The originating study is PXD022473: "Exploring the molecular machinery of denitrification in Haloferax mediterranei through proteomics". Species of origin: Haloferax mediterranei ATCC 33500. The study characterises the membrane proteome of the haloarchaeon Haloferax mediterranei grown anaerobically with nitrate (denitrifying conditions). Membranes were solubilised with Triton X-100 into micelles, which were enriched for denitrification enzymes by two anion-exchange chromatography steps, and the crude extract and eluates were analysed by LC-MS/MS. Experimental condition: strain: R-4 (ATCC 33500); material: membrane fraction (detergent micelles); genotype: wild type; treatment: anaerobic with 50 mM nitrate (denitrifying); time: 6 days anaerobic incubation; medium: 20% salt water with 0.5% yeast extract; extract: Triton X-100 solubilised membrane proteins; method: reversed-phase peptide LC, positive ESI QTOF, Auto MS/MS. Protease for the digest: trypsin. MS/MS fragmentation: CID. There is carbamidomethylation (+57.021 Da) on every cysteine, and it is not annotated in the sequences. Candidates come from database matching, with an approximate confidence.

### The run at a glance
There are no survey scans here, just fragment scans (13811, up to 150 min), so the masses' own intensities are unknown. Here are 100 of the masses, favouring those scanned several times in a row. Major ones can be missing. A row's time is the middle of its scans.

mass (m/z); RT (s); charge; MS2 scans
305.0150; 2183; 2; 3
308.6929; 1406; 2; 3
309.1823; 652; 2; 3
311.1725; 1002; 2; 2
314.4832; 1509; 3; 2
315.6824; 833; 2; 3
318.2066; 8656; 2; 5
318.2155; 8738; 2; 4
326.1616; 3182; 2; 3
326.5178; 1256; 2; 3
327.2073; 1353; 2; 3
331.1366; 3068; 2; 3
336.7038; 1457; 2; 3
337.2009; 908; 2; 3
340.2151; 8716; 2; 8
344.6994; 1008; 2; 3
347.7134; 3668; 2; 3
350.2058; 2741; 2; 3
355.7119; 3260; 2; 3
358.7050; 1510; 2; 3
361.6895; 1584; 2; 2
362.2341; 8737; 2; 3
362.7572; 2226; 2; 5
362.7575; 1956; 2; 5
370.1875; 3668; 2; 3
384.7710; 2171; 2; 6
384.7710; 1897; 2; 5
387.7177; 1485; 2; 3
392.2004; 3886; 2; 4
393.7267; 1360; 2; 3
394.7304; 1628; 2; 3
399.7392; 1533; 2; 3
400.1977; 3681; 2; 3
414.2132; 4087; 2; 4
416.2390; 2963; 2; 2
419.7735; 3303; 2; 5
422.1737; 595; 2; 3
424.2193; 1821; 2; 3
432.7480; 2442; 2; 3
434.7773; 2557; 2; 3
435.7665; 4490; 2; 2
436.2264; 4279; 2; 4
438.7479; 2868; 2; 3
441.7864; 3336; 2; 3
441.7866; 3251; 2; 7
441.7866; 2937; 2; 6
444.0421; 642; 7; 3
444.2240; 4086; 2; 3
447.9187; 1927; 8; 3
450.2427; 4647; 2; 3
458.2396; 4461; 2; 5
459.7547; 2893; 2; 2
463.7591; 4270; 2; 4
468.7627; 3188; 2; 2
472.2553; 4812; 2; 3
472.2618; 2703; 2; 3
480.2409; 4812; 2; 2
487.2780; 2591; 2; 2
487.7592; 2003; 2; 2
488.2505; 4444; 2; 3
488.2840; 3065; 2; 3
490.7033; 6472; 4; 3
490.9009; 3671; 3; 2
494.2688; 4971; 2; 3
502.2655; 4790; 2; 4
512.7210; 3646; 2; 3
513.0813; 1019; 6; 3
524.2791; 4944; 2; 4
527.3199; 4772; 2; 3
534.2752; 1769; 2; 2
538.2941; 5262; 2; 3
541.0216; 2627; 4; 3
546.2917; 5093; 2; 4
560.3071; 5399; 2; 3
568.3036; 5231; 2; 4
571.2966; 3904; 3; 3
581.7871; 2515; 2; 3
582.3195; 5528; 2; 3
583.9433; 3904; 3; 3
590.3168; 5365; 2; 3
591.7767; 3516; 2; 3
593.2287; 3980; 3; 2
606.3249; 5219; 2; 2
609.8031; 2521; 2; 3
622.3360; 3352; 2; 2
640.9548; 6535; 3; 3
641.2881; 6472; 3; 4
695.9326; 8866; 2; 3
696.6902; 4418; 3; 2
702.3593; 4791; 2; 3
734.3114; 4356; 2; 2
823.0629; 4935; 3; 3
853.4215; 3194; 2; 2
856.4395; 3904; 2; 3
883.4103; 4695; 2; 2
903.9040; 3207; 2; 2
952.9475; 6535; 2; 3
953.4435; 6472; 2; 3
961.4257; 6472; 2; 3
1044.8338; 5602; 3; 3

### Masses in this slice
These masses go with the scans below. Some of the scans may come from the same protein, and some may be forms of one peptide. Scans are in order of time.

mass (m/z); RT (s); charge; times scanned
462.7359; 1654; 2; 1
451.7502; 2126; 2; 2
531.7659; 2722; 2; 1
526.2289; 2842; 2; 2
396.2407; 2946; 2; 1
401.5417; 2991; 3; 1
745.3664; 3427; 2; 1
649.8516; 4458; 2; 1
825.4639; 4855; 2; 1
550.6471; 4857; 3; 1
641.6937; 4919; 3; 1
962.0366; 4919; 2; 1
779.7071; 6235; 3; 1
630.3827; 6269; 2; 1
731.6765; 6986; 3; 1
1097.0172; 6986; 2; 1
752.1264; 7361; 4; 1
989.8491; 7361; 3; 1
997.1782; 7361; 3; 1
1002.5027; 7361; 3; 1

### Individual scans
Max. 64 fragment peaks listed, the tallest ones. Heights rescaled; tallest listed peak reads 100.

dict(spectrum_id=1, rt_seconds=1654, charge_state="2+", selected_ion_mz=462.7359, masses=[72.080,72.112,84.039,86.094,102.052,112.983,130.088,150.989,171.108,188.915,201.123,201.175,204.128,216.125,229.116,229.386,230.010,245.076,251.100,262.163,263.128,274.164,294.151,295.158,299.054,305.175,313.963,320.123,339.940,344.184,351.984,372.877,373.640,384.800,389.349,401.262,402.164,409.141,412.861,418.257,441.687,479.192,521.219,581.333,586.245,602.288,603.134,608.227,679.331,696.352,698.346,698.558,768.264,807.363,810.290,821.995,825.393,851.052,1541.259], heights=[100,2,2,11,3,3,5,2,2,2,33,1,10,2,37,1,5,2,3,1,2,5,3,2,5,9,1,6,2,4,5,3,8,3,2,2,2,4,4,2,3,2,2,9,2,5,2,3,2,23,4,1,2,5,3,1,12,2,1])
Rank 1: VEDYITGK
Probability: 85%
Matched peaks: 72.080 Imm-V | 86.094 Imm-L/I | 130.088 y1-NH3+ | 201.123 a2+ | 229.116 b2+ | 245.076 internal ED | 581.333 y5+ | 602.288 b5-H2O+ | 679.331 y6-NH3+ | 696.352 y6+ | 825.393 y7+

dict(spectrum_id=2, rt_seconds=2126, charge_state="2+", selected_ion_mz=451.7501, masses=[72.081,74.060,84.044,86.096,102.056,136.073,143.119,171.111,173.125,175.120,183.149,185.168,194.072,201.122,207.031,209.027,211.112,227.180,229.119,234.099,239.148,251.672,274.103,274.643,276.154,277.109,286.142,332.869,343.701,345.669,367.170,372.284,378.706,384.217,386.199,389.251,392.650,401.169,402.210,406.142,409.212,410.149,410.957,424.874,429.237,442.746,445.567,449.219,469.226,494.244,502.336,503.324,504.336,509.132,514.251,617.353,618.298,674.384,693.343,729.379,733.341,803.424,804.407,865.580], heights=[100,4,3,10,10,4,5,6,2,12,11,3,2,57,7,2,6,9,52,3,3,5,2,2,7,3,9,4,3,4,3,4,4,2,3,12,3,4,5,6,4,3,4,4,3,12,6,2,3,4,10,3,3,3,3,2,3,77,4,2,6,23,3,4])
Rank 1: VEGDLTLR
Probability: 99%
Matched peaks: 72.081 Imm-V | 74.060 Imm-T | 84.044 Imm-E-H2O | 86.096 Imm-L/I | 102.056 Imm-E | 175.120 y1+ | 201.122 a2+ | 211.112 b2-H2O+ | 229.119 b2+ | 251.672 y4++ | 286.142 b3+ | 389.251 y3+ | 401.169 b4+ | 442.746 parent-H2O++ | 502.336 y4+ | 514.251 b5+ | 674.384 y6+ | 803.424 y7+

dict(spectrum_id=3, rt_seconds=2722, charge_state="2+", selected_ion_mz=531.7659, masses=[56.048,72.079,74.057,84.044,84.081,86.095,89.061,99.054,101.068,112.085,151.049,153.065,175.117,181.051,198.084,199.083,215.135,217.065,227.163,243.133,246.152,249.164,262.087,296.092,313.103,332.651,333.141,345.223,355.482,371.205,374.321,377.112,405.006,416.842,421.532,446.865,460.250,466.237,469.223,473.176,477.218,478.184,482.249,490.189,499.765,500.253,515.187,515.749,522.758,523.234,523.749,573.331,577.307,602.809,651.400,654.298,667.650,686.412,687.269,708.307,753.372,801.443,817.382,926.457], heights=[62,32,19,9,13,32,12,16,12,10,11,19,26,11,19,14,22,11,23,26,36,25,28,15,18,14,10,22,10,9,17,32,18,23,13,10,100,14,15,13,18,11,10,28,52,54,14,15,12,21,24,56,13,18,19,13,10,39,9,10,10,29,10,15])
Rank 1: M(+15.99)NDLIDVAR
Probability: 99%
Matched peaks: 72.079 Imm-V | 86.095 Imm-L/I | 112.085 Imm-R-NH3 | 175.117 y1+ | 198.084 b2-CH4SO+ | 246.152 y2+ | 262.087 b2+ | 345.223 y3+ | 377.112 b3+ | 460.250 y4+ | 473.176 b4-NH3+ | 490.189 b4+ | 499.765 parent-CH4SO++ | 522.758 parent-H2O++ | 573.331 y5+ | 686.412 y6+ | 753.372 b7-CH4SO+ | 801.443 y7+ | 817.382 b7+

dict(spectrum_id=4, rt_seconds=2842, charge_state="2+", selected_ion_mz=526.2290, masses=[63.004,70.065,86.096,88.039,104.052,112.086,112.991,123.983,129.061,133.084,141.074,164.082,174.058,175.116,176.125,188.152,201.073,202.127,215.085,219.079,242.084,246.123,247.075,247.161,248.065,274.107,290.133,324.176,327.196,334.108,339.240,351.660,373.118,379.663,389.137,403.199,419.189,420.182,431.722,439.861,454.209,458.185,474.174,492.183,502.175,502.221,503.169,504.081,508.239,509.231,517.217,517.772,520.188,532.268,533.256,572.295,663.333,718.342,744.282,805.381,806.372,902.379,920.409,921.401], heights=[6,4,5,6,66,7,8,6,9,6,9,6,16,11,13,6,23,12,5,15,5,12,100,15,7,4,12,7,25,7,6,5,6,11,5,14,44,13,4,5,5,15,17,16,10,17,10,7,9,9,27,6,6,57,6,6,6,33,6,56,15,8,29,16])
Rank 1: MDSWLEDR
Probability: 99%
Matched peaks: 86.096 Imm-L/I | 88.039 Imm-D | 104.052 Imm-M | 112.086 Imm-R-NH3 | 175.116 y1+ | 219.079 a2+ | 247.075 b2+ | 334.108 b3+ | 403.199 y6++ | 419.189 y3+ | 502.175 b4-H2O+ | 517.217 parent-H2O++ | 520.188 b4+ | 532.268 y4+ | 718.342 y5+ | 805.381 y6+ | 920.409 y7+

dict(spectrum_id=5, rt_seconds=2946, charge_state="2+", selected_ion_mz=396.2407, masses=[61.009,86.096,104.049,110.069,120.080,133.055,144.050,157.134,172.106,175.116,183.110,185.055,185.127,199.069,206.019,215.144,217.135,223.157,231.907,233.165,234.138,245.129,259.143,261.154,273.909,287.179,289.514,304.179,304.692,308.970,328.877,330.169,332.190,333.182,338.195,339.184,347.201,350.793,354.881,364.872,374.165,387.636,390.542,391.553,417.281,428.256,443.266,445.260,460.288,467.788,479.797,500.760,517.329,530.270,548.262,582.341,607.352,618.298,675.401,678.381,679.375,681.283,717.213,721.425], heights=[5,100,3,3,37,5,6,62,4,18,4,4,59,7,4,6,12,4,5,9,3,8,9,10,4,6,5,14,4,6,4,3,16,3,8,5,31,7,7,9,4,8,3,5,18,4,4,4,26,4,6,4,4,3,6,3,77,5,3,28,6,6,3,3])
Rank 1: LAFIATR
Probability: 98%
Matched peaks: 86.096 Imm-L/I | 120.080 Imm-F | 157.134 a2+ | 175.116 y1+ | 185.127 b2+ | 259.143 y2-NH3+ | 304.179 y5++ | 330.169 y3-NH3+ | 332.190 b3+ | 347.201 y3+ | 443.266 y4-NH3+ | 460.288 y4+ | 607.352 y5+ | 678.381 y6+

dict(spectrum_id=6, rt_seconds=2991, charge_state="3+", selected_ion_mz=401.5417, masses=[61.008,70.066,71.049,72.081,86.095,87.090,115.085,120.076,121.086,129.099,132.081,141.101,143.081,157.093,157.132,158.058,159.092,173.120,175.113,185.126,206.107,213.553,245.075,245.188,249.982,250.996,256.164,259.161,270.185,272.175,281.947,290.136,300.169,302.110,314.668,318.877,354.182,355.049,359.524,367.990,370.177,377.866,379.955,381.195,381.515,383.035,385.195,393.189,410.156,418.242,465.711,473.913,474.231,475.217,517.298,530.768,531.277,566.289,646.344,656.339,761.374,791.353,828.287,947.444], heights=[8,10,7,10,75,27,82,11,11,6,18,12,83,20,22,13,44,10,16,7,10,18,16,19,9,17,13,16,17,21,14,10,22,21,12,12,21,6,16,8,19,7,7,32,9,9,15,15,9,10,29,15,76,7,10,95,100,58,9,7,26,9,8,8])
Rank 1: AALWDEVKDR
Probability: 99%
Matched peaks: 72.081 Imm-V | 86.095 Imm-L/I | 115.085 a2+ | 143.081 b2+ | 157.132 internal AL-CO | 159.092 Imm-W | 185.126 internal AL | 245.075 internal DE | 256.164 b3+ | 259.161 y4++ | 272.175 internal LW-CO | 300.169 internal LW | 302.110 internal WD | 314.668 y5-H2O++ | 354.182 y8+++ | 381.195 y6++ | 418.242 y3+ | 465.711 y7-NH3++ | 474.231 y7++ | 517.298 y4+ | 530.768 y8++ | 566.289 y9++ | 646.344 y5+ | 761.374 y6+ | 947.444 y7+

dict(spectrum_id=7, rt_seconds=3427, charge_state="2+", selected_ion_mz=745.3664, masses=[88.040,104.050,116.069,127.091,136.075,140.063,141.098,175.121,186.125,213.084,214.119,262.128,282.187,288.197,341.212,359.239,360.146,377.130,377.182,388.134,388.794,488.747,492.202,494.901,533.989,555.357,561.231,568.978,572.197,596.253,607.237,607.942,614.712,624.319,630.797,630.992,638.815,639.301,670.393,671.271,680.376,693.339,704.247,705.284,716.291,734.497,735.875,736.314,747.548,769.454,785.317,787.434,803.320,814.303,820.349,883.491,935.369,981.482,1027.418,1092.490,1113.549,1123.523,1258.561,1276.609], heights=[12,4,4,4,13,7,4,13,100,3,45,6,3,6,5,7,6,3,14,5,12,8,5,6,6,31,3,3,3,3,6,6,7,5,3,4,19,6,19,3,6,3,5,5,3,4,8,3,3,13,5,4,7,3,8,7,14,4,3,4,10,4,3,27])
Rank 1: NVYDDNVDPVALR
Probability: 99%
Matched peaks: 88.040 Imm-D | 136.075 Imm-Y | 175.121 y1+ | 186.125 a2+ | 214.119 b2+ | 359.239 y3+ | 377.182 b3+ | 492.202 b4+ | 555.357 y5+ | 607.237 b5+ | 638.815 y11++ | 670.393 y6+ | 704.247 b6-NH3+ | 769.454 y7+ | 803.320 b7-NH3+ | 820.349 b7+ | 883.491 y8+ | 935.369 b8+ | 981.482 y9-NH3+ | 1113.549 y10+ | 1276.609 y11+

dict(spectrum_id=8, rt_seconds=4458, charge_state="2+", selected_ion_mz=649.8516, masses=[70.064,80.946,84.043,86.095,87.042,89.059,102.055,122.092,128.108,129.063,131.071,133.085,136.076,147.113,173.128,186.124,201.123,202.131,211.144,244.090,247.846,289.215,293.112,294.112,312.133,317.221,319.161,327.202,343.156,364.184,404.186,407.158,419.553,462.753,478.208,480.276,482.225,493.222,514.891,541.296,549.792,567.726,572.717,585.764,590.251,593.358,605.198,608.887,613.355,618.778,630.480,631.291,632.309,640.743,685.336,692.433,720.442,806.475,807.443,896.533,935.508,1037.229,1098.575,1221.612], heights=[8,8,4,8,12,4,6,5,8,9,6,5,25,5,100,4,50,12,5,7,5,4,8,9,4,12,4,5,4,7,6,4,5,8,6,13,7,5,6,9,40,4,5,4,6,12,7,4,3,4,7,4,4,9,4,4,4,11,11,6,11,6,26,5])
Rank 1: SIYENVIYGLK
Probability: 99%
Matched peaks: 84.043 Imm-E-H2O | 86.095 Imm-L/I | 102.055 Imm-E | 136.076 Imm-Y | 147.113 y1+ | 173.128 a2+ | 201.123 b2+ | 244.090 internal EN | 293.112 internal YE | 317.221 y3+ | 327.202 internal NVI | 343.156 internal ENV | 364.184 b3+ | 480.276 y4+ | 493.222 b4+ | 549.792 y9++ | 590.251 b5-NH3+ | 593.358 y5+ | 692.433 y6+ | 806.475 y7+ | 935.508 y8+ | 1098.575 y9+

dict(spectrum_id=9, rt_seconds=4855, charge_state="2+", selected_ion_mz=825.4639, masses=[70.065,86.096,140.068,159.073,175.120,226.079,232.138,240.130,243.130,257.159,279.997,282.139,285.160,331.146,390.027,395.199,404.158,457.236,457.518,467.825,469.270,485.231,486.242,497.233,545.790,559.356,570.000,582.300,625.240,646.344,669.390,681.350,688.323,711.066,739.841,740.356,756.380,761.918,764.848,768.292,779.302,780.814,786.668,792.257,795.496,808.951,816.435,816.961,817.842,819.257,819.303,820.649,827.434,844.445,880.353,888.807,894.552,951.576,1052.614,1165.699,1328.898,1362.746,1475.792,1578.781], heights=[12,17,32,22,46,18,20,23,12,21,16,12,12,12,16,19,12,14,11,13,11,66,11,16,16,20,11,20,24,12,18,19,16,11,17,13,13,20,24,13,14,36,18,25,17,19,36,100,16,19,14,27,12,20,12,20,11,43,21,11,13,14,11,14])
Rank 1: EAGGGLLTGVHVTGLLR
Probability: 99%
Matched peaks: 86.096 Imm-L/I | 175.120 y1+ | 485.231 b6+ | 559.356 y5+ | 681.350 b8-H2O+ | 756.380 b9+ | 795.496 y7+ | 816.961 parent-NH3++ | 894.552 y8+ | 951.576 y9+ | 1052.614 y10+ | 1165.699 y11+ | 1362.746 b15+

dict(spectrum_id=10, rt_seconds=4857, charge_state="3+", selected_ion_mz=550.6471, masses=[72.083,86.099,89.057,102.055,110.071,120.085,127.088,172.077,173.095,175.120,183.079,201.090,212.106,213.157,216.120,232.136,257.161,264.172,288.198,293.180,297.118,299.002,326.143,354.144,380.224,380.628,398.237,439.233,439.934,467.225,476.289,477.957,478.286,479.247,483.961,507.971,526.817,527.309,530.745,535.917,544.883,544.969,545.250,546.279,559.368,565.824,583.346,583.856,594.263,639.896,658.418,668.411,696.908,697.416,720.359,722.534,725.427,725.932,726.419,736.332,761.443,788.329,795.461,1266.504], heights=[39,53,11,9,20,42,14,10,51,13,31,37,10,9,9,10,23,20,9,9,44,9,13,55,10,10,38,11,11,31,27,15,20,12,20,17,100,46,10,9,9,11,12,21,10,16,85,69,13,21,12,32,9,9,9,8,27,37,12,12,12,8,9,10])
Rank 1: EAGGGLLTGVHVTGLLR
Probability: 99%
Matched peaks: 72.083 Imm-V | 86.099 Imm-L/I | 102.055 a1+ | 110.071 Imm-H | 173.095 a2+ | 175.120 y1+ | 183.079 b2-H2O+ | 201.090 b2+ | 288.198 y2+ | 297.118 b4-H2O+ | 354.144 b5-H2O+ | 467.225 b6-H2O+ | 476.289 y9++ | 526.817 y10++ | 544.969 parent-NH3+++ | 583.346 y11++ | 639.896 y12++ | 658.418 y6+ | 668.411 y13++ | 696.908 y14++ | 697.416 y14++ iso1 | 725.427 y15++ | 725.932 y15++ iso1

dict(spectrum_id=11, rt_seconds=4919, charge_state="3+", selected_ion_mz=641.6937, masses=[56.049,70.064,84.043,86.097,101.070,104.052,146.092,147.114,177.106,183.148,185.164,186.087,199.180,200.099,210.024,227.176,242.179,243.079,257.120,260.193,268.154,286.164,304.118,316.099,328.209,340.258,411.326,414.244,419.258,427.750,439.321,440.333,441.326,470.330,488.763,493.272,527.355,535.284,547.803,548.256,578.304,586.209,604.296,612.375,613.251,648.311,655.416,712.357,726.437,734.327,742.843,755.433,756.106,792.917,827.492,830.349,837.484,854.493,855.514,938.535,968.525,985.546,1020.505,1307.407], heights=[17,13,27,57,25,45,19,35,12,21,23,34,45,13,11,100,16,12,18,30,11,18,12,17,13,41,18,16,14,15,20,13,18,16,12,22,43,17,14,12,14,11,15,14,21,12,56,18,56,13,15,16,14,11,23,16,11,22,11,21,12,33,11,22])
Rank 1: LLLVGDAAGQMQAQGPIIK
Probability: 99%
Matched peaks: 70.064 Imm-P | 84.043 Imm-Q-NH3 | 86.097 Imm-L/I | 101.070 Imm-Q | 104.052 Imm-M | 147.114 y1+ | 186.087 internal GQ | 199.180 a2+ | 227.176 b2+ | 260.193 y2+ | 328.209 y6++ | 340.258 b3+ | 427.750 y8++ | 439.321 b4+ | 470.330 y4+ | 493.272 y9++ | 527.355 y5+ | 655.416 y6+ | 726.437 y7+ | 837.484 y8-NH3+ | 854.493 y8+ | 938.535 b10+ | 968.525 y9-NH3+ | 985.546 y9+

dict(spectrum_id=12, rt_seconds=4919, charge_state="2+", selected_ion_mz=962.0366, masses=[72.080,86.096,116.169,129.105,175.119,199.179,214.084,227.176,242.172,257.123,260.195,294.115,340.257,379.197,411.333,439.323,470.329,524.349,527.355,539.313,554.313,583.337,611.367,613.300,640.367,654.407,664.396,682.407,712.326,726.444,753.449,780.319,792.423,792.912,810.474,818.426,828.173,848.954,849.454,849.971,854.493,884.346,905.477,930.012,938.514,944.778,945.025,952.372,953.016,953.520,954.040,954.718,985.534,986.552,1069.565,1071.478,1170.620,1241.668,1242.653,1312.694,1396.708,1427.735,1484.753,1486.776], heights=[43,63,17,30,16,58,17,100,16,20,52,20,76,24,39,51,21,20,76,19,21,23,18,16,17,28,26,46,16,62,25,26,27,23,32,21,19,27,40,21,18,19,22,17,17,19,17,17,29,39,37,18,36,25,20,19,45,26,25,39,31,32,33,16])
Same neutral mass as scan 11, at another charge and at about the same time. Recurring here: that scan's b4+, b10+, y2+, y4+, y5+, y7+, y8+ and y9+.
Rank 1: LLLVGDAAGQMQAQGPIIK
Probability: 99%
Matched peaks: 72.080 Imm-V | 86.096 Imm-L/I | 199.179 a2+ | 227.176 b2+ | 257.123 internal AGQ | 260.195 y2+ | 340.257 b3+ | 439.323 b4+ | 470.329 y4+ | 527.355 y5+ | 611.367 b6+ | 664.396 b7-H2O+ | 682.407 b7+ | 726.444 y7+ | 753.449 b8+ | 792.423 y16++ | 810.474 b9+ | 848.954 y17++ | 849.454 y17++ iso1 | 854.493 y8+ | 905.477 y18++ | 938.514 b10+ | 953.016 parent-H2O++ | 953.520 parent-NH3++ | 985.534 y9+ | 1069.565 b11+ | 1170.620 y11+ | 1241.668 y12+ | 1312.694 y13+ | 1396.708 b14+ | 1427.735 y14+ | 1484.753 y15+

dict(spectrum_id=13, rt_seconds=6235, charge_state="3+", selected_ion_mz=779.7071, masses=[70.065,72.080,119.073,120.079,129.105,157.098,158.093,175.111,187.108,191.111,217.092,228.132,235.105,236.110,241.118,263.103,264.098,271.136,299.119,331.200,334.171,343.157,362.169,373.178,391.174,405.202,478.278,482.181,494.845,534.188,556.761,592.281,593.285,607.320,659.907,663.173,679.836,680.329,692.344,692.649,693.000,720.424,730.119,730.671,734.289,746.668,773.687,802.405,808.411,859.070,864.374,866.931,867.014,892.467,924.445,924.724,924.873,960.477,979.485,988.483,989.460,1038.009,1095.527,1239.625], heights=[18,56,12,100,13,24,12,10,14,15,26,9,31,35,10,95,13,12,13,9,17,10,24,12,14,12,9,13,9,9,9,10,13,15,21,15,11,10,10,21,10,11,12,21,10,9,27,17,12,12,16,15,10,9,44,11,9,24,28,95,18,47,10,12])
Rank 1: FDVGADEGVAHLFSGDLFEGVR
Probability: 90%
Matched peaks: 72.080 Imm-V | 120.079 Imm-F | 157.098 internal VG | 158.093 y1-NH3+ | 228.132 internal VGA | 235.105 a2+ | 263.103 b2+ | 334.171 a3+ | 343.157 internal DVGA | 362.169 b3+ | 607.320 y5+ | 679.836 b13++ | 680.329 y12-NH3++ | 692.344 y20+++ | 734.289 b7+ | 802.405 y15++ | 866.931 y16++ | 892.467 y8+ | 924.445 y17++ | 979.485 y9+ | 988.483 y19++ | 1038.009 y20++ | 1095.527 y21++ | 1239.625 y11+

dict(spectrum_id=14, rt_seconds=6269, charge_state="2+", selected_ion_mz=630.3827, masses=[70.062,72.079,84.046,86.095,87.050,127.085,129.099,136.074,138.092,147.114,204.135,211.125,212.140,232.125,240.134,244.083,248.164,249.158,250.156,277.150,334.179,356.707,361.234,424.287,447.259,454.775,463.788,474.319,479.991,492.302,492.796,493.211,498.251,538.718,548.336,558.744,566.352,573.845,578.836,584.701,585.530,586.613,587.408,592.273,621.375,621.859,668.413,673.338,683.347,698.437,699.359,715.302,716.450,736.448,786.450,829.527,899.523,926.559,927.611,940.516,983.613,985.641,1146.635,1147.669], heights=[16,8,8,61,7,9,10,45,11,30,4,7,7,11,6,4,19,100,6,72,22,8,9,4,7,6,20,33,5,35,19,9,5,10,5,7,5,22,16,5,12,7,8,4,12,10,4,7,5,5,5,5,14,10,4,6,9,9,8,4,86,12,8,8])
Rank 1: LYGPLELILTK
Probability: 99%
Matched peaks: 70.062 Imm-P | 86.095 Imm-L/I | 136.074 Imm-Y | 147.114 y1+ | 248.164 y2+ | 249.158 a2+ | 277.150 b2+ | 334.179 b3+ | 474.319 y4+ | 492.302 y9++ | 566.352 internal PLELI | 573.845 y10++ | 587.408 y5+ | 621.375 parent-H2O++ | 621.859 parent-NH3++ | 698.437 y6-H2O+ | 716.450 y6+ | 786.450 b7+ | 829.527 y7+ | 899.523 b8+ | 983.613 y9+

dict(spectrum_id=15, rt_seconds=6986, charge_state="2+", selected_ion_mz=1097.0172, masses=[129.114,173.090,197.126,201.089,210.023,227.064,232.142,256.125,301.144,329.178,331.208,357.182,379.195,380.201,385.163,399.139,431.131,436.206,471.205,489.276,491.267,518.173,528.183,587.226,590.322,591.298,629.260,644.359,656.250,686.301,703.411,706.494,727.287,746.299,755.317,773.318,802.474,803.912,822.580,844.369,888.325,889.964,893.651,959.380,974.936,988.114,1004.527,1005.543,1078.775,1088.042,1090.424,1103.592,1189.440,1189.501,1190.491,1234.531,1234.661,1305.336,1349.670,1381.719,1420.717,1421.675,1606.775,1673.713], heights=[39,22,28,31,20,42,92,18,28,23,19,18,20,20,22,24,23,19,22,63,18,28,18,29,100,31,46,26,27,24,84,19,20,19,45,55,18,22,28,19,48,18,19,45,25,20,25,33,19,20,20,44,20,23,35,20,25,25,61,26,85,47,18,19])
Rank 1: GVAEDDSVADMVDSVLTSAVGR
Probability: 99%
Matched peaks: 129.114 Imm-R | 173.090 internal AE-CO | 201.089 internal AE | 232.142 y2+ | 329.178 a4+ | 331.208 y3+ | 357.182 b4+ | 489.276 y5+ | 587.226 b6+ | 590.322 y6+ | 656.250 b7-H2O+ | 703.411 y7+ | 755.317 b8-H2O+ | 773.318 b8+ | 802.474 y8+ | 803.912 y16++ | 844.369 b9+ | 959.380 b10+ | 974.936 y19-NH3++ | 1004.527 y10+ | 1090.424 b11+ | 1103.592 y11+ | 1189.501 b12+ | 1234.661 y12+ | 1349.670 y13+ | 1420.717 y14+

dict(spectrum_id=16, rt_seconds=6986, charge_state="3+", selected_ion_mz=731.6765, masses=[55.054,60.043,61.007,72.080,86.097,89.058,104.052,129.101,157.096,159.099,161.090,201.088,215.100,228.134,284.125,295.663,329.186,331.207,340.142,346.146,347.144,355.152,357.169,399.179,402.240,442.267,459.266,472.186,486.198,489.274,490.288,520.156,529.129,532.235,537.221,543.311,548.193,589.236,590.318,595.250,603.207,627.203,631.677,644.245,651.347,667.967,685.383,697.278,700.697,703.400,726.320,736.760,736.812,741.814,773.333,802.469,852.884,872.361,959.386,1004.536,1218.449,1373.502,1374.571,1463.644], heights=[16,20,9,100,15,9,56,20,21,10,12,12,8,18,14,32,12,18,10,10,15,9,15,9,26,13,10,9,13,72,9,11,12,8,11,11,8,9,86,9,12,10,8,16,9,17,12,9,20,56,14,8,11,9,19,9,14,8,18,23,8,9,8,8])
Same neutral mass as scan 15, at another charge and at about the same time. The peaks in common include that scan's b8+, b10+, y3+, y5+, y6+, y7+, y8+ and y10+.
Rank 1: GVAEDDSVADMVDSVLTSAVGR
Probability: 90%
Matched peaks: 60.043 Imm-S | 72.080 Imm-V | 86.097 Imm-L/I | 104.052 Imm-M | 129.101 a2+ | 157.096 b2+ | 215.100 internal VD | 228.134 b3+ | 295.663 y6++ | 331.207 y3+ | 357.169 b4+ | 402.240 y4+ | 489.274 y5+ | 590.318 y6+ | 685.383 y7-H2O+ | 703.400 y7+ | 773.333 b8+ | 802.469 y8+ | 959.386 b10+ | 1004.536 y10+

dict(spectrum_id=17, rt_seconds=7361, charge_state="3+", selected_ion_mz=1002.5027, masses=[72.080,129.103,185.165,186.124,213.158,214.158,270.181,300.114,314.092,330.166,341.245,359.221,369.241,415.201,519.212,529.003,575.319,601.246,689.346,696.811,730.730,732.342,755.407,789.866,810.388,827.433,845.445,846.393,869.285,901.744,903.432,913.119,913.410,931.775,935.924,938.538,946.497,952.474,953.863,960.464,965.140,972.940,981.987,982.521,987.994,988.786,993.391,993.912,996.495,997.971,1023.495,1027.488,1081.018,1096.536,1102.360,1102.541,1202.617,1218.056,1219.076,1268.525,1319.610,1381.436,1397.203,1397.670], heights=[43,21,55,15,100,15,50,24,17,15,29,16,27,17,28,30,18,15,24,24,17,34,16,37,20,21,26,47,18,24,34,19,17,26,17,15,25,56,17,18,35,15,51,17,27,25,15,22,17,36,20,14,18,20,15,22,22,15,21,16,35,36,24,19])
Rank 1: IVGVTTDELDPITADIIVAADGVNSELAR, carrying a calcium ion in place of two protons (+37.947 Da) at an undetermined site
Probability: 40%
Matched peaks: 72.080 Imm-V | 185.165 a2+ | 213.158 b2+ | 270.181 b3+ | 330.166 internal SEL | 369.241 b4+ | 575.319 y5+ | 689.346 y6+ | 827.433 y8-H2O+ | 845.445 y8+ | 960.464 y9+ | 996.495 parent-H2O+++ | 1102.541 y11+ | 1218.056 y23++ | 1397.203 y27++

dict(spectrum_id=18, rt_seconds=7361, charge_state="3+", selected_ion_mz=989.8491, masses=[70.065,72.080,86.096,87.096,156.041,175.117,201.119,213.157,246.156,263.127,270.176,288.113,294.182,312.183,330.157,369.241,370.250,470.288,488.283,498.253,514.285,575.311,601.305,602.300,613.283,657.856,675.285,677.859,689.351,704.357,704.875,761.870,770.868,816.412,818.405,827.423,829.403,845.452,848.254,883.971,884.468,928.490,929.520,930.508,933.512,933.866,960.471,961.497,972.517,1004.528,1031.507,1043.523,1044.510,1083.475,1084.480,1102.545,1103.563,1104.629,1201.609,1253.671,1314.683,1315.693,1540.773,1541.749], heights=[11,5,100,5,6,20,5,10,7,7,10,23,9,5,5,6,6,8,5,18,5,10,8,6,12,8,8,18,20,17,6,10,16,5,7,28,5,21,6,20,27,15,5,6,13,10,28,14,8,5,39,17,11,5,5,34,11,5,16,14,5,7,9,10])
Rank 1: IVGVTTDELDPITADIIVAADGVNSELAR
Probability: 99%
Matched peaks: 70.065 Imm-P | 72.080 Imm-V | 86.096 Imm-L/I | 175.117 y1+ | 213.157 b2+ | 246.156 y2+ | 270.176 b3+ | 488.283 y4+ | 498.253 internal PITAD | 575.311 y5+ | 601.305 y12++ | 657.856 y13++ | 689.351 y6+ | 827.423 y8-H2O+ | 845.452 y8+ | 928.490 b9+ | 960.471 y9+ | 1031.507 y10+ | 1043.523 b10+ | 1102.545 y11+ | 1201.609 y12+ | 1253.671 b12+ | 1314.683 y13+ | 1315.693 y13+ iso1 | 1540.773 b15+

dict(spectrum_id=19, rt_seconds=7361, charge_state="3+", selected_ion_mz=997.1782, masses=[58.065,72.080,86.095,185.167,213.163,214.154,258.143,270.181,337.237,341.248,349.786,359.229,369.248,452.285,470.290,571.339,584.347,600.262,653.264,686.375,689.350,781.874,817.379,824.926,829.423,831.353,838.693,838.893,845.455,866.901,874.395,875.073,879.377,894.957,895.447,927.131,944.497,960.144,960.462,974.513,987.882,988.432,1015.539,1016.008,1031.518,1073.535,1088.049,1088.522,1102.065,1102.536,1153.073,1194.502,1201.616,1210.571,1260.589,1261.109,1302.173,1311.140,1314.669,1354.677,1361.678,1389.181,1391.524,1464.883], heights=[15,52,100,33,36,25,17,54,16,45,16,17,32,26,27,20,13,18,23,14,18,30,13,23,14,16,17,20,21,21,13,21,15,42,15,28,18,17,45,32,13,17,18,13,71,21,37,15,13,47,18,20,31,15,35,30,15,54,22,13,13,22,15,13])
Rank 1: IVGVTTDELDPITADIIVAADGVNSELAR plus a sodium ion in place of a proton (+21.982 Da), site not determined
Probability: 40%
Matched peaks: 72.080 Imm-V | 86.095 Imm-L/I | 185.167 a2+ | 213.163 b2+ | 258.143 internal GVT | 270.181 b3+ | 369.248 b4+ | 452.285 b5-H2O+ | 470.290 b5+ | 571.339 b6+ | 686.375 b7+ | 689.350 y6+ | 845.455 y8+ | 960.462 y9+ | 1031.518 y10+ | 1088.049 y21++ | 1102.536 y11+ | 1201.616 y12+ | 1311.140 y25++ | 1314.669 y13+ | 1354.677 b13+ | 1389.181 y27++

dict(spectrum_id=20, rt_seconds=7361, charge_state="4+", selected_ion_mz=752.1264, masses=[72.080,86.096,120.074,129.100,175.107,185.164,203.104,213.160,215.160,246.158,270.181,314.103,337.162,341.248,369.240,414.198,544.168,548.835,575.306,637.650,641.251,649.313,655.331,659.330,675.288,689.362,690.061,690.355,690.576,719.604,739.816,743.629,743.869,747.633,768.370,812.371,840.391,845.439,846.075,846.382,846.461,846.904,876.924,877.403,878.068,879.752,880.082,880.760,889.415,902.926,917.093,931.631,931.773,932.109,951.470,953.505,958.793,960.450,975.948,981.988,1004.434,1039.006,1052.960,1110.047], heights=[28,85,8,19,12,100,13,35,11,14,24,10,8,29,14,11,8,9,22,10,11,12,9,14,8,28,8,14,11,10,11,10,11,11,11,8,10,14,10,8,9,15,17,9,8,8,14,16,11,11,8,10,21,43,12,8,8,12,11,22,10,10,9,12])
Rank 1: IVGVTTDELDPITADIIVAADGVNSELAR, carrying a calcium ion in place of two protons (+37.947 Da) at an undetermined site
Probability: 40%
Matched peaks: 72.080 Imm-V | 86.096 Imm-L/I | 185.164 a2+ | 213.160 b2+ | 246.158 y2+ | 270.181 b3+ | 575.306 y5+ | 689.362 y6+ | 747.633 parent-H2O++++ | 845.439 y8+ | 876.924 y17++ | 981.988 y19++

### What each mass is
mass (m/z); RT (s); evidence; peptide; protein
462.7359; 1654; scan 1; VEDYITGK; pstB1
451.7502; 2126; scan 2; VEGDLTLR; pstB1
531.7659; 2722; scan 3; M(+15.99)NDLIDVAR; pstB1
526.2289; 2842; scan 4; MDSWLEDR; ydiS
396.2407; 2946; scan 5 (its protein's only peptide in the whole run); LAFIATR; yuxL (rests on one peptide)
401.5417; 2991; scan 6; AALWDEVKDR; pstB1
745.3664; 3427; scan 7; NVYDDNVDPVALR; pstB1
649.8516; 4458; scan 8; SIYENVIYGLK; pstB1
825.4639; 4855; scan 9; EAGGGLLTGVHVTGLLR; ydiS
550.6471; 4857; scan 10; EAGGGLLTGVHVTGLLR; ydiS
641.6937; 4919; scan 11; LLLVGDAAGQMQAQGPIIK; ydiS
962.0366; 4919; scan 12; LLLVGDAAGQMQAQGPIIK; ydiS
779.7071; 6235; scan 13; FDVGADEGVAHLFSGDLFEGVR; ydiS
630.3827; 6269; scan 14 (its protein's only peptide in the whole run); LYGPLELILTK; tatC1 (rests on one peptide)
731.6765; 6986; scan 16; GVAEDDSVADMVDSVLTSAVGR; ydiS
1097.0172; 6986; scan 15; GVAEDDSVADMVDSVLTSAVGR; ydiS
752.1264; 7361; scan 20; IVGVTTDELDPITADIIVAADGVNSELAR with a calcium ion in place of two protons (+37.947 Da) (unlocalised) (only a guess); ydiS, if the peptide is right
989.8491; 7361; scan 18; IVGVTTDELDPITADIIVAADGVNSELAR; ydiS
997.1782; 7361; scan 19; IVGVTTDELDPITADIIVAADGVNSELAR, carrying a sodium ion in place of a proton (+21.982 Da) at an undetermined site (only a guess); ydiS, if the peptide is right
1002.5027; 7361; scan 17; IVGVTTDELDPITADIIVAADGVNSELAR with a calcium ion in place of two protons (+37.947 Da) (unlocalised) (only a guess); ydiS, if the peptide is right

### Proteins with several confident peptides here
- Scans 1, 2, 3, 6, 7 and 8: 6 peptides of Phosphate ABC transporter ATP-binding protein (pstB1, I3R762). These scans cover residues 99-115, 118-130, 146-156, 175-184 and 287-294 of its 296 residues.
- Scans 4, 9, 10, 11, 12, 13, 15, 16 and 18: 6 peptides of Flavin-dependent dehydrogenase (ydiS, I3R859). These scans cover residues 114-121, 128-144, 149-177, 209-230, 307-325 and 380-401 of its 554 residues. Scans 17, 19 and 20 may belong here too.